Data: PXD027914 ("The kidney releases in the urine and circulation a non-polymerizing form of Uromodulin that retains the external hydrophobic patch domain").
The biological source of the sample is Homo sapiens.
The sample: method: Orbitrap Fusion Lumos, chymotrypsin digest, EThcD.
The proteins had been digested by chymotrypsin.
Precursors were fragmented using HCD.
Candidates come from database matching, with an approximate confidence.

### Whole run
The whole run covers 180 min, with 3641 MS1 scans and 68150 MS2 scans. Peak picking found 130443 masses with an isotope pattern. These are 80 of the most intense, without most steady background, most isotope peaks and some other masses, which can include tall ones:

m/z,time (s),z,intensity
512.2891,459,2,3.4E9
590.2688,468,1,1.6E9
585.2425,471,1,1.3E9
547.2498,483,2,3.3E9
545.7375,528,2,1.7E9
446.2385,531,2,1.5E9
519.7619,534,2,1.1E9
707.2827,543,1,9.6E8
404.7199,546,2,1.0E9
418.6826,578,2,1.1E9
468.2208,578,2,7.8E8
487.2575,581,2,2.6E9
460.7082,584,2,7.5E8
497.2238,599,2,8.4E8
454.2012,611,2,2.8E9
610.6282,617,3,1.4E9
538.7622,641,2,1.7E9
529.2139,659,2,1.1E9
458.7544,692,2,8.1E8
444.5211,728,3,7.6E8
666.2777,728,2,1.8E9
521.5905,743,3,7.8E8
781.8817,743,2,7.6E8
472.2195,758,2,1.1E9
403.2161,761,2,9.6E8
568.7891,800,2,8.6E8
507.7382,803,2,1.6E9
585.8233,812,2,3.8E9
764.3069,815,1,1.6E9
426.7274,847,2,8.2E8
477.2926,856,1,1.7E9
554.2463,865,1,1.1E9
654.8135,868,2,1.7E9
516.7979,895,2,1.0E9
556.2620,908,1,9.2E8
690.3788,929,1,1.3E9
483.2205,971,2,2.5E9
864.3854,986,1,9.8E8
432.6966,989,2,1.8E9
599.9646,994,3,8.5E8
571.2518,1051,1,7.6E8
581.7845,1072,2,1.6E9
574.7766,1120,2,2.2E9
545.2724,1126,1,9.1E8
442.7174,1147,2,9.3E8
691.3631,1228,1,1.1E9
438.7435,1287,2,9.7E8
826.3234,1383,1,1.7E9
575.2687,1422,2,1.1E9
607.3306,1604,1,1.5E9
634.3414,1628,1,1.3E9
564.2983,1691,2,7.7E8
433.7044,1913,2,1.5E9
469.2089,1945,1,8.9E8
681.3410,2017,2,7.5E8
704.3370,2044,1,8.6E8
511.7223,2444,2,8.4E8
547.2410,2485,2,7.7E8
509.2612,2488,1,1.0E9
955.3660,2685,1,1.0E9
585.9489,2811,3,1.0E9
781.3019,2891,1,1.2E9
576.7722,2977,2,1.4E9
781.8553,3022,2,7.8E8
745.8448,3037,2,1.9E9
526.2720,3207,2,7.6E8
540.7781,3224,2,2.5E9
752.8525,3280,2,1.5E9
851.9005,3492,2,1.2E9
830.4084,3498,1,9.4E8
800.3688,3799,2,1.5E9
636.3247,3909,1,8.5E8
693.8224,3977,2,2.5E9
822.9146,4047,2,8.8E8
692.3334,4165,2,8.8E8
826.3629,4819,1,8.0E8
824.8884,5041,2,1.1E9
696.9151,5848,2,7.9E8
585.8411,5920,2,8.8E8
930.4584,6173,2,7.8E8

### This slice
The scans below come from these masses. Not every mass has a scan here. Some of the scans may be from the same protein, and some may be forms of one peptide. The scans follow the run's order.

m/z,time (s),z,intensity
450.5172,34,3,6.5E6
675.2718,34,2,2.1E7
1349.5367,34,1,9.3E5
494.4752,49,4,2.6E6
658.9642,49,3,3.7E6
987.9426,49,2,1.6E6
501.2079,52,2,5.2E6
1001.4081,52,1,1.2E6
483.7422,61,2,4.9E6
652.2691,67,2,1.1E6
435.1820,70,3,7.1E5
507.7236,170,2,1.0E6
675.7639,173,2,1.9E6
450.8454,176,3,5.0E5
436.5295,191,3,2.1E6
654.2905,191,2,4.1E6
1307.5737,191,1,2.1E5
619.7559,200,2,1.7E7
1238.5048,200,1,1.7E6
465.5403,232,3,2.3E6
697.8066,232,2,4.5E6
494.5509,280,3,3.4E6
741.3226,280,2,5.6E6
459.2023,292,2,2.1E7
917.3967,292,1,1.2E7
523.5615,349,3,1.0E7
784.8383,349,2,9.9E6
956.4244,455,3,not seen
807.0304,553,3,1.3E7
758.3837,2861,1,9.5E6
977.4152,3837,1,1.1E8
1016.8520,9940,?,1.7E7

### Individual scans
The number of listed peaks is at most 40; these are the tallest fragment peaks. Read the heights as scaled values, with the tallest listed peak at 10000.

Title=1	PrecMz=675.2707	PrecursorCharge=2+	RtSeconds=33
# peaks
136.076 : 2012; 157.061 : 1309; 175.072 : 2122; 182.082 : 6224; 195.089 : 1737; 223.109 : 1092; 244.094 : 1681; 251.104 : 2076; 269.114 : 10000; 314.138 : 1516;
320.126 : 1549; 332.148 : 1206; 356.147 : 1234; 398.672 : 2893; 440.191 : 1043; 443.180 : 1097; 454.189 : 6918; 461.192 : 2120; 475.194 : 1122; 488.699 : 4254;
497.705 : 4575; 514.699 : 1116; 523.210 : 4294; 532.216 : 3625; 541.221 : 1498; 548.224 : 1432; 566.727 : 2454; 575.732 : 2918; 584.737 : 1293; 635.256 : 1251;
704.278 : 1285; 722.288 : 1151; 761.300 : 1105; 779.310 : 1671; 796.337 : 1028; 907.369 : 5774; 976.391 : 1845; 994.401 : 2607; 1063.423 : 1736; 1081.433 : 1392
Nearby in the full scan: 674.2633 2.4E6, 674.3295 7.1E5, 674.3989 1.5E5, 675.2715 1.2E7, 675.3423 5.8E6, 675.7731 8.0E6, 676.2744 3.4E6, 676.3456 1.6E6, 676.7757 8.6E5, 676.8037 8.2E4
Putative IDs:
#1 GHHESSSGQSSSY | very high, 99%
Fragment matches: 136.08 imm. Y, 157.06 internal SS-H2O, 175.07 internal SS, 182.08 y1, 195.09 b2, 251.10 y2-H2O, 269.11 y2, 314.14 b3-H2O, 332.15 b3, 356.15 y3, 443.18 y4, 454.19 b9^2+, 461.19 b4, 488.70 b10-H2O^2+, 497.71 b10^2+, 532.22 b11-H2O^2+, 541.22 b11^2+, 548.22 b5, 575.73 b12-H2O^2+, 584.74 b12^2+, 635.26 b6, 704.28 b7-H2O, 722.29 b7, 761.30 b8-H2O, 779.31 b8, 907.37 b9, 976.39 b10-H2O, 994.40 b10, 1063.42 b11-H2O, 1081.43 b11

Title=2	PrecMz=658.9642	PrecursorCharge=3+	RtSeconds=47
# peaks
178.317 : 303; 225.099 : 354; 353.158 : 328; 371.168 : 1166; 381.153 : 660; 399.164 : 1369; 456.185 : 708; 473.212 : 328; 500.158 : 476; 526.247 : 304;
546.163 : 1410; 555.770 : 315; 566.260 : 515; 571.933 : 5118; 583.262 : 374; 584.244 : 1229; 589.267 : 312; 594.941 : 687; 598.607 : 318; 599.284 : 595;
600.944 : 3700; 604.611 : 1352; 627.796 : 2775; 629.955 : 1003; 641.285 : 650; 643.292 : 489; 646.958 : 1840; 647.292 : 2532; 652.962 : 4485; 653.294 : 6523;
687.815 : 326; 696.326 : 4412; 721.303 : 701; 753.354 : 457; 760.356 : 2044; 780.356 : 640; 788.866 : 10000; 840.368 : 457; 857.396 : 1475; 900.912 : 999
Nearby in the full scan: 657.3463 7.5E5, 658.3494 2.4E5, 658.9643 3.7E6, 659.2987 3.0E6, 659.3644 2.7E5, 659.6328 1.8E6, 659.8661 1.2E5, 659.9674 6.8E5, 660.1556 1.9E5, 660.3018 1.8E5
Putative IDs:
#1 SSSHGQHGSGSGRSSSRGPY | high, 90%
Fragment matches: 225.10 internal SH, 371.17 a4, 381.15 b4-H2O, 399.16 b4, 456.19 b5, 555.77 y11^2+, 571.93 y17^3+, 584.24 b6, 599.28 y12^2+, 600.94 y18^3+, 627.80 y13^2+, 629.96 y19^3+, 652.96 parent-H2O^3+, 653.29 parent-NH3^3+, 687.82 y14-NH3^2+, 696.33 y14^2+, 721.30 b7, 753.35 y7, 760.36 y15^2+, 780.36 y16-NH3^2+, 788.87 y16^2+, 840.37 b18-NH3^2+, 857.40 y17^2+, 900.91 y18^2+

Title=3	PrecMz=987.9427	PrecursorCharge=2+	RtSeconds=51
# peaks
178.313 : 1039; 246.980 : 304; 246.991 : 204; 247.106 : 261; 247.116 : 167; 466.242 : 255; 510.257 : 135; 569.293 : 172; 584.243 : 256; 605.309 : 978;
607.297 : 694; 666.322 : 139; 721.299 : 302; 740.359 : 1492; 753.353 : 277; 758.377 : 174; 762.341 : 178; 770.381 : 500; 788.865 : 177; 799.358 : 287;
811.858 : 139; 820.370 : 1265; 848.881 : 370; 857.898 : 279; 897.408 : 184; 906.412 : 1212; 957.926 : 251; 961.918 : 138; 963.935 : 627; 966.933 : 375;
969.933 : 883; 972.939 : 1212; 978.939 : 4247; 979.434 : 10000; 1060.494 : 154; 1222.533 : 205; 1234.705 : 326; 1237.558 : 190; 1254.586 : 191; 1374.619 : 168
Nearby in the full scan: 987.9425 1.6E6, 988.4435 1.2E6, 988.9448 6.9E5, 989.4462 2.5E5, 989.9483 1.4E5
The same neutral mass as scan 2, in a different charge state and at about the same time. Shared peaks include scan 2's b6, b7, y7 and y16^2+.
Putative IDs:
#1 SSSHGQHGSGSGRSSSRGPY | high, 90%
Fragment matches: 584.24 b6, 666.32 y6, 721.30 b7, 753.35 y7, 788.87 y16^2+, 811.86 b17-NH3^2+, 820.37 b17^2+, 848.88 b18^2+, 897.41 b19^2+, 978.94 parent-H2O^2+, 979.43 parent-NH3^2+, 1222.53 b13, 1237.56 y13-NH3, 1254.59 y13, 1374.62 y14-NH3

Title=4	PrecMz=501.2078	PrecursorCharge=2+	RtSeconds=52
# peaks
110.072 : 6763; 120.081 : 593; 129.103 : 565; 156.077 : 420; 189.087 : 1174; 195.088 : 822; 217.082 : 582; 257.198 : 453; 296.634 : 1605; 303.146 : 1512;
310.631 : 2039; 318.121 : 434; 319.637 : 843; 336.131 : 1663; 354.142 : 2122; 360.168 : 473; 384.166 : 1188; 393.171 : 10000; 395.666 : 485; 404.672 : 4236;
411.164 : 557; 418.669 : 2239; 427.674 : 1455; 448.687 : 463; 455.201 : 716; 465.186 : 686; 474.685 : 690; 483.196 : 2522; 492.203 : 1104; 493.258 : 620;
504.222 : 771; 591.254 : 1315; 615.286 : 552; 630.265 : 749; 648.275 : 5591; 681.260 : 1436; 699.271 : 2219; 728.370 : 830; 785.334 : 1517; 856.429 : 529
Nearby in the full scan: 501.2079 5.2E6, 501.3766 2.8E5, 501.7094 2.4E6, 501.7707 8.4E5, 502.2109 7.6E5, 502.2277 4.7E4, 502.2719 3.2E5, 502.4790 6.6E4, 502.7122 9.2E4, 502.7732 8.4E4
Putative IDs:
#1 SQ(deam)HGSGSGHF | very high, 98%
Fragment matches: 110.07 imm. H, 120.08 imm. F, 189.09 a2, 195.09 internal HG, 217.08 b2, 303.15 y2, 336.13 b3-H2O, 354.14 b3, 360.17 y3, 384.17 y8-H2O^2+, 393.17 y8^2+, 411.16 b4, 418.67 b9^2+, 448.69 y9-H2O^2+, 492.20 parent-H2O^2+, 504.22 y5, 591.25 y6, 630.27 y7-H2O, 648.28 y7, 681.26 b8-H2O, 699.27 b8, 785.33 y8

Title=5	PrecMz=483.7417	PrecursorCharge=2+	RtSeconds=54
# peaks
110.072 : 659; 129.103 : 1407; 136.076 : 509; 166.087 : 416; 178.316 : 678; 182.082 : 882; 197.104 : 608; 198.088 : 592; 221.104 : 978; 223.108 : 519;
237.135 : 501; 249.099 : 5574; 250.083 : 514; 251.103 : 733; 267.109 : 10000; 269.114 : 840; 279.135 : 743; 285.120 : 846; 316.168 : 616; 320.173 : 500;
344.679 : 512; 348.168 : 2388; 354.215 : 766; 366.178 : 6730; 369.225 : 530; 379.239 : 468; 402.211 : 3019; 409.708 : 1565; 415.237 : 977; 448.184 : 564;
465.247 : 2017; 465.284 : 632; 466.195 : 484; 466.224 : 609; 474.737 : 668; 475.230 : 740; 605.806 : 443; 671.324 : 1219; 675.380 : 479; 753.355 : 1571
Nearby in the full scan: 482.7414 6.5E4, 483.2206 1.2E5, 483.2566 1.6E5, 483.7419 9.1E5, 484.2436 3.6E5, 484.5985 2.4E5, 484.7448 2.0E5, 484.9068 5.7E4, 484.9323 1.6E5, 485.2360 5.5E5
Compared with scan 3, the neutral mass is about 1008.40 Da lighter. Recurring here: that scan's y7. Shifted by that mass, divided by the ion's charge: scan 3's b17^2+ to 316.17 (b6^2+ here), b18^2+ to 344.68 (b7^2+ here).
Putative IDs:
#1 GRSSSRGPY | high, 90%
Fragment matches: 136.08 imm. Y, 182.08 y1, 197.10 b2-NH3, 279.14 y2, 316.17 b6^2+, 344.68 b7^2+, 474.74 parent-H2O^2+, 475.23 b5, 671.32 b7-NH3, 753.36 y7

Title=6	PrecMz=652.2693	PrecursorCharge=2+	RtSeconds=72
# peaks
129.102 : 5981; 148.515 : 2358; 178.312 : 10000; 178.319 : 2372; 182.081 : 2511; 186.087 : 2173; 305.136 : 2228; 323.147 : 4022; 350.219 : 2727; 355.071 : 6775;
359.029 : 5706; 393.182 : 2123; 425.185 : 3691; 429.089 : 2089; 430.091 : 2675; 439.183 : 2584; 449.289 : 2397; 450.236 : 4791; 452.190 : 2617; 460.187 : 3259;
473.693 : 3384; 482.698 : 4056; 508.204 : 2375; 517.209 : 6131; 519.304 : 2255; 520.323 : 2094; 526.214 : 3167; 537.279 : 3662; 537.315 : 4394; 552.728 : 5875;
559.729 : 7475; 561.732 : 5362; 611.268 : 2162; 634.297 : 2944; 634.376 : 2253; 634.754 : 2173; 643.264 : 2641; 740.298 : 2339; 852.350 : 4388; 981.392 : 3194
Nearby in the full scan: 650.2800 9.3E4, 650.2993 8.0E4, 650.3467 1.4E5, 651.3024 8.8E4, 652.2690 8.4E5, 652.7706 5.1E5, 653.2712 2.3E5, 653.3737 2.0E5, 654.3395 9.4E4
Putative IDs:
#1 GQHESGSGHSSAY | very high, 99%
Fragment matches: 182.08 y1, 186.09 b2, 305.14 b3-H2O, 323.15 b3, 439.18 b9^2+, 452.19 b4, 473.69 b10-H2O^2+, 482.70 b10^2+, 517.21 b11-H2O^2+, 526.21 b11^2+, 552.73 b12-H2O^2+, 559.73 y11^2+, 561.73 b12^2+, 643.26 parent-H2O^2+, 740.30 b8, 852.35 y9, 981.39 y10

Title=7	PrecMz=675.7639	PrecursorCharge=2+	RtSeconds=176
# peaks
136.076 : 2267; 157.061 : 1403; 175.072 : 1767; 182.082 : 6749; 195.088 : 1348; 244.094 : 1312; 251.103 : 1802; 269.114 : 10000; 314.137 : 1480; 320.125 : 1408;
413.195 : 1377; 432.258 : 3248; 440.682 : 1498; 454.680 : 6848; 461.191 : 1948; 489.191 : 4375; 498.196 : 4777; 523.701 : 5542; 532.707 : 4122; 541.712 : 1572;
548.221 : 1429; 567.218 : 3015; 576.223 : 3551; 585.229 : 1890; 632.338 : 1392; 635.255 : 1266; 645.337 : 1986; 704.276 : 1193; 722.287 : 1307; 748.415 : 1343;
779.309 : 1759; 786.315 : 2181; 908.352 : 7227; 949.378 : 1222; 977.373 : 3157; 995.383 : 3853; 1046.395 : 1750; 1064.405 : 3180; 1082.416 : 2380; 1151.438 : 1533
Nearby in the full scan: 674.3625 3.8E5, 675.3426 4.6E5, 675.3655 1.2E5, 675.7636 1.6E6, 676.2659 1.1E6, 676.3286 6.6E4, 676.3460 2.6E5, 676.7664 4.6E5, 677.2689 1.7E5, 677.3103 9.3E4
Compared with scan 1, this peptide measures about 0.99 Da heavier. The peaks in common include scan 1's b2, b4, b5, b6, b7, b8, y1 and y2. Moved by the same mass, divided by the ion's charge: that scan's b9 to 908.35, b9^2+ to 454.68, b10 to 995.38, b10^2+ to 498.20, b11 to 1082.42.
Putative IDs:
#1 GHHESSSGQ(deam)SSSY | very high, 99%
Fragment matches: 136.08 imm. Y, 157.06 internal SS-H2O, 175.07 internal SS, 182.08 y1, 195.09 b2, 251.10 y2-H2O, 269.11 y2, 314.14 b3-H2O, 454.68 b9^2+, 461.19 b4, 489.19 b10-H2O^2+, 498.20 b10^2+, 532.71 b11-H2O^2+, 541.71 b11^2+, 548.22 b5, 576.22 b12-H2O^2+, 585.23 b12^2+, 635.26 b6, 704.28 b7-H2O, 722.29 b7, 779.31 b8, 908.35 b9, 977.37 b10-H2O, 995.38 b10, 1064.41 b11-H2O, 1082.42 b11, 1151.44 b12-H2O

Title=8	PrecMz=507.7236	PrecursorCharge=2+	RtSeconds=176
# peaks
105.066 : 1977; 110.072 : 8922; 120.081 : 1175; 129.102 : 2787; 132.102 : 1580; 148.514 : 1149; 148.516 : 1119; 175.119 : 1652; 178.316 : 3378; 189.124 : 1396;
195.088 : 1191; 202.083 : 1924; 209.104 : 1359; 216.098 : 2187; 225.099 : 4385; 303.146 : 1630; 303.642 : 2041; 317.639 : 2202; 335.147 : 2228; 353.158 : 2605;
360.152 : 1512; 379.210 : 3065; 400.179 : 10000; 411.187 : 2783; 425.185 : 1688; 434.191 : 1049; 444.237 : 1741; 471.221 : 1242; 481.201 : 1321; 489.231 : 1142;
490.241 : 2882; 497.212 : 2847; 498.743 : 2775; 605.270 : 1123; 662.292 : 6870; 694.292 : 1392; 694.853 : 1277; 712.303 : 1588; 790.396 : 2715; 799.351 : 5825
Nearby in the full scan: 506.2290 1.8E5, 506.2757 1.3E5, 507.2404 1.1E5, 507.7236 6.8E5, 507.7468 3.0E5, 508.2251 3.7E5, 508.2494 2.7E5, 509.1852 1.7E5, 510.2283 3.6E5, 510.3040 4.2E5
Putative IDs:
#1 SQHGSASGHF | very high, 99%
Fragment matches: 110.07 imm. H, 120.08 imm. F, 195.09 internal HG, 216.10 b2, 303.15 y2, 335.15 b3-H2O, 353.16 b3, 400.18 y8^2+, 425.19 b9^2+, 497.21 b5, 605.27 y6, 662.29 y7, 694.29 b8-H2O, 712.30 b8, 799.35 y8

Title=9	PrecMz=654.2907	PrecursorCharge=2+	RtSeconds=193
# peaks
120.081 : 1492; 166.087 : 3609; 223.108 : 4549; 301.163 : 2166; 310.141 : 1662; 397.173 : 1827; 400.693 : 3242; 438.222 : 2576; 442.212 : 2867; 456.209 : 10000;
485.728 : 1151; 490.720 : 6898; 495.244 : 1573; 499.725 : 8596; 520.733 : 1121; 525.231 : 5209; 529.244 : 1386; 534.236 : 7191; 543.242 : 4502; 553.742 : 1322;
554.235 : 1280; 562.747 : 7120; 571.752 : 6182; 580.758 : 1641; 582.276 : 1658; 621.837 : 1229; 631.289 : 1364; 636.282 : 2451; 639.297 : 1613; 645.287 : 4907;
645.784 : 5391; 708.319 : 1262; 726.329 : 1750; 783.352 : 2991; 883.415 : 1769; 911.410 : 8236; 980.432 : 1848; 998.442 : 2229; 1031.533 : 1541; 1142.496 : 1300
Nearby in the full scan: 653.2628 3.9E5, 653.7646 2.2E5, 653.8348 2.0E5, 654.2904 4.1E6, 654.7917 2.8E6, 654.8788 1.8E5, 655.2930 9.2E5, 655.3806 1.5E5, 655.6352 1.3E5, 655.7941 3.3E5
Putative IDs:
#1 SGRHGSGSGQSSGF | very high, 99%
Fragment matches: 120.08 imm. F, 166.09 y1, 223.11 y2, 301.16 b3, 310.14 y3, 397.17 y4, 438.22 b4, 456.21 b10^2+, 490.72 b11-H2O^2+, 495.24 b5, 499.73 b11^2+, 525.23 y5, 534.24 b12-H2O^2+, 543.24 b12^2+, 562.75 b13-H2O^2+, 571.75 b13^2+, 582.28 b6, 639.30 b7, 645.29 parent-H2O^2+, 645.78 parent-NH3^2+, 708.32 b8-H2O, 726.33 b8, 783.35 b9, 883.42 a10, 911.41 b10, 980.43 b11-H2O, 998.44 b11, 1142.50 b13

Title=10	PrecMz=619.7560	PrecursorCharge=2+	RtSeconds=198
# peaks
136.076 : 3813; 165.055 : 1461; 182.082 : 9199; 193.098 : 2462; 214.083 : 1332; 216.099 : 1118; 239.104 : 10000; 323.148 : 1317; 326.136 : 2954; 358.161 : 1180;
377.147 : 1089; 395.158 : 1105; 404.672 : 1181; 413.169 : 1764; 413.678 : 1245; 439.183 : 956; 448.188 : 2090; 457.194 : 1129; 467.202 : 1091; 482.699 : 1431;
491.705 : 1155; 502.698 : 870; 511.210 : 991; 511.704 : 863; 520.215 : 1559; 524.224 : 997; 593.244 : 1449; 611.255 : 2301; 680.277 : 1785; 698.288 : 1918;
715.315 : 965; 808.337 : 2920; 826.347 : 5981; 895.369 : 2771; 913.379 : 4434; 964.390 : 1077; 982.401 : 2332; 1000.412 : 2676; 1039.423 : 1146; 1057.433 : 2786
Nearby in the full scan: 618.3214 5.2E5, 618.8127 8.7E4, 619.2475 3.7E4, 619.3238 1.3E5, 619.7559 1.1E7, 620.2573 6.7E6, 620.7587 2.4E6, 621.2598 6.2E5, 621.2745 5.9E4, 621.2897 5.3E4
Putative IDs:
#1 GQHGSGSSQSSGY | very high, 99%
Fragment matches: 136.08 imm. Y, 182.08 y1, 216.10 internal SQ, 239.10 y2, 323.15 b3, 326.14 y3, 395.16 y4-H2O, 404.67 b9-H2O^2+, 413.17 y4, 413.68 b9^2+, 448.19 b10-H2O^2+, 457.19 b10^2+, 467.20 b5, 491.71 b11-H2O^2+, 520.22 b12-H2O^2+, 524.22 b6, 593.24 b7-H2O, 611.26 b7, 680.28 b8-H2O, 698.29 b8, 808.34 b9-H2O, 826.35 b9, 895.37 b10-H2O, 913.38 b10, 982.40 b11-H2O, 1000.41 b11, 1039.42 b12-H2O, 1057.43 b12

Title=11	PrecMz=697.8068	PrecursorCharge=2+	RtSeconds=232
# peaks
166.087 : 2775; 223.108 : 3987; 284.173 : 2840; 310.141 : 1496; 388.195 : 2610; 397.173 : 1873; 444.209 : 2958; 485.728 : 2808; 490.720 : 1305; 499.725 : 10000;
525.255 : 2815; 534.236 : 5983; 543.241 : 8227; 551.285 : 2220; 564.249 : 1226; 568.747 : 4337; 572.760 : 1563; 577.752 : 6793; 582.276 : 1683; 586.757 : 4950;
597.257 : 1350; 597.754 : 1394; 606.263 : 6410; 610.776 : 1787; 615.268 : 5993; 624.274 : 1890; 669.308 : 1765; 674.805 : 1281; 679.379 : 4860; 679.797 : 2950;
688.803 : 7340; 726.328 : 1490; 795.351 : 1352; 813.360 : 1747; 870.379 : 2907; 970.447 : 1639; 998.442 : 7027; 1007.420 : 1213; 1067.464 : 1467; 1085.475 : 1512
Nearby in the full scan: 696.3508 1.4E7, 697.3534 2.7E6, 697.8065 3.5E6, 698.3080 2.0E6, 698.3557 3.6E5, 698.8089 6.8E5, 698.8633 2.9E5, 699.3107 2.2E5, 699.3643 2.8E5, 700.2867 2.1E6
Against scan 9, this peptide measures about 87.03 Da heavier. The peaks in common include scan 9's y1, y2, y3 and y4. Moved by the same mass: that scan's b3 to 388.20 (b4 here), b4 to 525.26 (b5 here), b5 to 582.28 (b6 here), b6 to 669.31 (b7 here), b7 to 726.33 (b8 here).
Putative IDs:
#1 SSGRHGSGSGQSSGF | very high, 99%
Fragment matches: 166.09 y1, 223.11 y2, 310.14 y3, 388.20 b4, 397.17 y4, 490.72 b11-H2O^2+, 499.73 b11^2+, 525.26 b5, 534.24 b12-H2O^2+, 543.24 b12^2+, 577.75 b13-H2O^2+, 582.28 b6, 586.76 b13^2+, 606.26 b14-H2O^2+, 610.78 y13^2+, 615.27 b14^2+, 669.31 b7, 688.80 parent-H2O^2+, 726.33 b8, 795.35 b9-H2O, 813.36 b9, 870.38 b10, 970.45 a11, 998.44 b11, 1007.42 y11, 1067.46 b12-H2O, 1085.48 b12

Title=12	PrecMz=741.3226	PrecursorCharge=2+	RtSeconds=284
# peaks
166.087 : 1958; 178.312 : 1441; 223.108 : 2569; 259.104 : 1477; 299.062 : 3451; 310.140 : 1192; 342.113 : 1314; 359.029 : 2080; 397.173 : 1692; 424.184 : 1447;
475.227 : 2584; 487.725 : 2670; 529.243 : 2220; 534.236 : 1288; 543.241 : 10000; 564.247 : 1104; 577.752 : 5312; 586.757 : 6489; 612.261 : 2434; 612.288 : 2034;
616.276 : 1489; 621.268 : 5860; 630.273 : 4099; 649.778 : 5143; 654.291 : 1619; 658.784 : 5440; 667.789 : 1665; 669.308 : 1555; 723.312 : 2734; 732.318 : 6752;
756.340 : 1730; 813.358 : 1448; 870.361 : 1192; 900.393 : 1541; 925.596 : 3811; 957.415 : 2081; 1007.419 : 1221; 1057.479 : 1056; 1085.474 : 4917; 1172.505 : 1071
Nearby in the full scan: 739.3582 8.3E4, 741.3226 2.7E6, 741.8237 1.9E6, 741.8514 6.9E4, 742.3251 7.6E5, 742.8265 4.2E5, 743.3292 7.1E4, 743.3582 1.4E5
Relative to scan 11, the neutral mass is about 87.03 Da heavier. Recurring here: scan 11's y1, y2, y3, y4 and y11. Shifted by that mass: that scan's b4 to 475.23 (b5 here), b5 to 612.29 (b6 here), b6 to 669.31 (b7 here), b7 to 756.34 (b8 here), b8 to 813.36 (b9 here).
Putative IDs:
#1 SSSGRHGSGSGQSSGF | very high, 99%
Fragment matches: 166.09 y1, 223.11 y2, 310.14 y3, 397.17 y4, 475.23 b5, 534.24 b12-H2O^2+, 543.24 b12^2+, 564.25 y6-H2O, 577.75 b13-H2O^2+, 586.76 b13^2+, 612.29 b6, 621.27 b14-H2O^2+, 630.27 b14^2+, 649.78 b15-H2O^2+, 654.29 y14^2+, 658.78 b15^2+, 669.31 b7, 732.32 parent-H2O^2+, 756.34 b8, 813.36 b9, 870.36 y10, 900.39 b10, 957.42 b11, 1007.42 y11, 1057.48 a12, 1085.47 b12, 1172.51 b13

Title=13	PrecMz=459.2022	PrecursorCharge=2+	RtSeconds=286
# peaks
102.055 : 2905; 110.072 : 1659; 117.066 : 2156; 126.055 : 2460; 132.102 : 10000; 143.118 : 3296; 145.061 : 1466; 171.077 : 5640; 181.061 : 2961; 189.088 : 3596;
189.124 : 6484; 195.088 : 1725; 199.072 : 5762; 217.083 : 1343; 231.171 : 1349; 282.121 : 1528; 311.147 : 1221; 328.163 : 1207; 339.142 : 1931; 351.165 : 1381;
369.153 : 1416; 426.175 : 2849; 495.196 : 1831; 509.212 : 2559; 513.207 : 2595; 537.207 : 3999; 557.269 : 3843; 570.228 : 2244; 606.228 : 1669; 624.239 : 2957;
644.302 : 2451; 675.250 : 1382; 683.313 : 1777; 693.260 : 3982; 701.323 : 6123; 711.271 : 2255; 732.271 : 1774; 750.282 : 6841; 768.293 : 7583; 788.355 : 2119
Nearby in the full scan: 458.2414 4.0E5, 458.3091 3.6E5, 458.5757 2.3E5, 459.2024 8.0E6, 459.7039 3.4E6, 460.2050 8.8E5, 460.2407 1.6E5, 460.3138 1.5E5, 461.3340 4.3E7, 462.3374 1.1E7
Putative IDs:
#1 ESGSGHSSGL | very high, 99%
Fragment matches: 102.06 a1, 110.07 imm. H, 117.07 internal SG-CO, 132.10 y1, 145.06 internal SG, 189.09 a2, 189.12 y2, 195.09 internal GH, 199.07 b2-H2O, 217.08 b2, 282.12 internal SGH, 339.14 internal GSGH, 351.17 y8^2+, 369.15 internal SGHS, 537.21 b6-H2O, 557.27 y6, 624.24 b7-H2O, 644.30 y7, 683.31 y8-H2O, 701.32 y8, 711.27 b8-H2O, 768.29 b9-H2O, 788.36 y9

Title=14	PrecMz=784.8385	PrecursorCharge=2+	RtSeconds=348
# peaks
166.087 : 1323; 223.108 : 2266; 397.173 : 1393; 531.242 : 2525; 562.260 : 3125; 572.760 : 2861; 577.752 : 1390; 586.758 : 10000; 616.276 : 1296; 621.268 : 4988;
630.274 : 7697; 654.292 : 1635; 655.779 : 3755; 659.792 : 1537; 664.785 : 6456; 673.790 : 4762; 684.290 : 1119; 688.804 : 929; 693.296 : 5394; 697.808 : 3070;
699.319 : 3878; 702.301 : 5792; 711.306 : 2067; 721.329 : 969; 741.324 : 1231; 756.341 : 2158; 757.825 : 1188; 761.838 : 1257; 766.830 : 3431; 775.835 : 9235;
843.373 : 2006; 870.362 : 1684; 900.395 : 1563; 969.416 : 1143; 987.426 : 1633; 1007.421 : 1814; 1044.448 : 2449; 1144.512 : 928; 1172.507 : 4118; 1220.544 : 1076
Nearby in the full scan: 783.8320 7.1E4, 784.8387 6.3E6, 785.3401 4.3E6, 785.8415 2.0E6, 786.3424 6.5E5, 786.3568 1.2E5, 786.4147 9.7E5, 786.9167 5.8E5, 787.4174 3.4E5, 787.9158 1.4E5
Relative to scan 12, the neutral mass is about 87.03 Da heavier. The peaks in common include that scan's y1, y2, y4, y10, y11 and y14^2+. Shifted by that mass: scan 12's b5 to 562.26 (b6 here), b6 to 699.32 (b7 here), b7 to 756.34 (b8 here), b8 to 843.37 (b9 here), b9 to 900.40 (b10 here).
Putative IDs:
#1 SSSSGRHGSGSGQSSGF | very high, 99%
Fragment matches: 166.09 y1, 223.11 y2, 397.17 y4, 562.26 b6, 577.75 b13-H2O^2+, 586.76 b13^2+, 621.27 b14-H2O^2+, 630.27 b14^2+, 654.29 y14^2+, 664.79 b15-H2O^2+, 673.79 b15^2+, 688.80 y15-H2O^2+, 693.30 b16-H2O^2+, 697.81 y15^2+, 699.32 b7, 702.30 b16^2+, 741.32 y16^2+, 756.34 b8, 775.84 parent-H2O^2+, 843.37 b9, 870.36 y10, 900.40 b10, 969.42 b11-H2O, 987.43 b11, 1007.42 y11, 1044.45 b12, 1144.51 a13, 1172.51 b13, 1220.54 y13

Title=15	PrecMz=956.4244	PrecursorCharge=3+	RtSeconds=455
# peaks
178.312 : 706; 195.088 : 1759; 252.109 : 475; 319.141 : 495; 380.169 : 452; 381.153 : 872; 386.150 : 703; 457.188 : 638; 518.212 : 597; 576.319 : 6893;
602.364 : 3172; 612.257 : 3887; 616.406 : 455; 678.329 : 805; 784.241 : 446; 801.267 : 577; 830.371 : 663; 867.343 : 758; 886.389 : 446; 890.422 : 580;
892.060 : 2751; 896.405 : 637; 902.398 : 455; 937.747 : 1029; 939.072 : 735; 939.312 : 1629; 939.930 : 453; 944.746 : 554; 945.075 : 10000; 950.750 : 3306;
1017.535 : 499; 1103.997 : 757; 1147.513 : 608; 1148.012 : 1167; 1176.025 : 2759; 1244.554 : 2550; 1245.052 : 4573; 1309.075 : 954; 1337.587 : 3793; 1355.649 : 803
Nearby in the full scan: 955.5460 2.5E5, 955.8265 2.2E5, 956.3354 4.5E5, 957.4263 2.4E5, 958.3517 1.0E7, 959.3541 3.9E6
Putative IDs:
#1 GHGQHGSGSGQSPSPSRGRHGSGSGQSSSY | low, 60%
#2 something else | low, 40%
Fragment matches: 195.09 b2, 252.11 b3, 380.17 b4, 518.21 y11-H2O^2+, 950.75 parent-NH3^3+, 1104.00 y23^2+, 1147.51 y24^2+, 1148.01 y24^2+ isotope, 1176.03 y25^2+, 1244.55 y26^2+, 1245.05 y26^2+ isotope

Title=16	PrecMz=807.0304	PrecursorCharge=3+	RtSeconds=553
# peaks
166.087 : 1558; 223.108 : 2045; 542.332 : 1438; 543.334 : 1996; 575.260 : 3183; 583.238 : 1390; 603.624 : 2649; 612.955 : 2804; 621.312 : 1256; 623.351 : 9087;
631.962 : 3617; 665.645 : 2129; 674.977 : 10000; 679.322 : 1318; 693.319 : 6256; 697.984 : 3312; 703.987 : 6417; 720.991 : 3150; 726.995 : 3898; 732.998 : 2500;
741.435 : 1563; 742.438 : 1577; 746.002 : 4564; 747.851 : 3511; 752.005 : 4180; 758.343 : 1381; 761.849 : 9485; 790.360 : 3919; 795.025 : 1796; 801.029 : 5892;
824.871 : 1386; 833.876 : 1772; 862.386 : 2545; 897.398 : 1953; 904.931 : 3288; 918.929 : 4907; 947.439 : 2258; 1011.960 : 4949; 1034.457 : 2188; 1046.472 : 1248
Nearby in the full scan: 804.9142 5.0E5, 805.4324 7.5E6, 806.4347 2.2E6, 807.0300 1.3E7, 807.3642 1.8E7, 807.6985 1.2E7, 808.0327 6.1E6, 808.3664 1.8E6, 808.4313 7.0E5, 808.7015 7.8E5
Putative IDs:
#1 GRHGSGSGRSSSSGQHGSGLGESSGF | high, 90%
Fragment matches: 166.09 y1, 223.11 y2, 583.24 y6, 693.32 b15^2+, 761.85 b16^2+, 790.36 b17^2+, 801.03 parent-H2O^3+, 824.87 b18-H2O^2+, 833.88 b18^2+, 862.39 b19^2+, 897.40 y10, 918.93 b20^2+, 947.44 b21^2+, 1011.96 b22^2+, 1034.46 y11, 1046.47 b23-H2O^2+

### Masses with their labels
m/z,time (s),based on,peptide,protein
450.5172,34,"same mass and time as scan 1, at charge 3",GHHESSSGQSSSY,"HRNR, a contaminant"
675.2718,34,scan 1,GHHESSSGQSSSY,"HRNR, a contaminant"
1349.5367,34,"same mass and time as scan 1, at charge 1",GHHESSSGQSSSY,"HRNR, a contaminant"
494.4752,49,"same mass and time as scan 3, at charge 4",SSSHGQHGSGSGRSSSRGPY,"HRNR, a contaminant"
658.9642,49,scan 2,SSSHGQHGSGSGRSSSRGPY,"HRNR, a contaminant"
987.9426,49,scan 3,SSSHGQHGSGSGRSSSRGPY,"HRNR, a contaminant"
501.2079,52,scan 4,SQ(deam)HGSGSGHF,"HRNR, a contaminant"
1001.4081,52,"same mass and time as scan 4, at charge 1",SQ(deam)HGSGSGHF,"HRNR, a contaminant"
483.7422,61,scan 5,GRSSSRGPY,"HRNR, a contaminant"
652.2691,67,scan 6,GQHESGSGHSSAY,"HRNR, a contaminant"
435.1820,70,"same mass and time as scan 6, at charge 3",GQHESGSGHSSAY,"HRNR, a contaminant"
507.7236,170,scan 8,SQHGSASGHF,"HRNR, a contaminant"
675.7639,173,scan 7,GHHESSSGQ(deam)SSSY,"HRNR, a contaminant"
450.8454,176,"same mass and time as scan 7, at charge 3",GHHESSSGQ(deam)SSSY,"HRNR, a contaminant"
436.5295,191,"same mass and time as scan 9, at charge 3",SGRHGSGSGQSSGF,"HRNR, a contaminant"
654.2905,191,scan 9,SGRHGSGSGQSSGF,"HRNR, a contaminant"
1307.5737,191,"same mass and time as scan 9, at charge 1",SGRHGSGSGQSSGF,"HRNR, a contaminant"
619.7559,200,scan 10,GQHGSGSSQSSGY,"HRNR (or a close relative), a contaminant"
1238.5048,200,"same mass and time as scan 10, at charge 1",GQHGSGSSQSSGY,"HRNR (or a close relative), a contaminant"
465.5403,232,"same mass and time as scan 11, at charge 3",SSGRHGSGSGQSSGF,"HRNR, a contaminant"
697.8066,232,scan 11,SSGRHGSGSGQSSGF,"HRNR, a contaminant"
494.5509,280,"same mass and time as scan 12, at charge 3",SSSGRHGSGSGQSSGF,"HRNR, a contaminant"
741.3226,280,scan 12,SSSGRHGSGSGQSSGF,"HRNR, a contaminant"
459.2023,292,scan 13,ESGSGHSSGL,"HRNR, a contaminant"
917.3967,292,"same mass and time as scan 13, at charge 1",ESGSGHSSGL,"HRNR, a contaminant"
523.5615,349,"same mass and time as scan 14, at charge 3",SSSSGRHGSGSGQSSGF,"HRNR, a contaminant"
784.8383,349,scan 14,SSSSGRHGSGSGQSSGF,"HRNR, a contaminant"
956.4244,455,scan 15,GHGQHGSGSGQSPSPSRGRHGSGSGQSSSY (uncertain),"HRNR, a contaminant, if the peptide is right"
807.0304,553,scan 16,GRHGSGSGRSSSSGQHGSGLGESSGF,"HRNR, a contaminant"
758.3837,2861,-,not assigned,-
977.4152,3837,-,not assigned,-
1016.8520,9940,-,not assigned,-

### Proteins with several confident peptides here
- Scans 1, 2, 3, 4, 5, 6, 7, 8, 9, 10, 11, 12, 13, 14 and 16: 13 peptides of Hornerin (HRNR, Q86YZ3), a common contaminant. These scans cover residues 566-584, 829-838, 916-932, 1103-1115, 1142-1180, 1255-1274 and 1285-1307 of its 2850 residues. 1 of the peptides could also come from a close relative. Scan 15 may belong here too.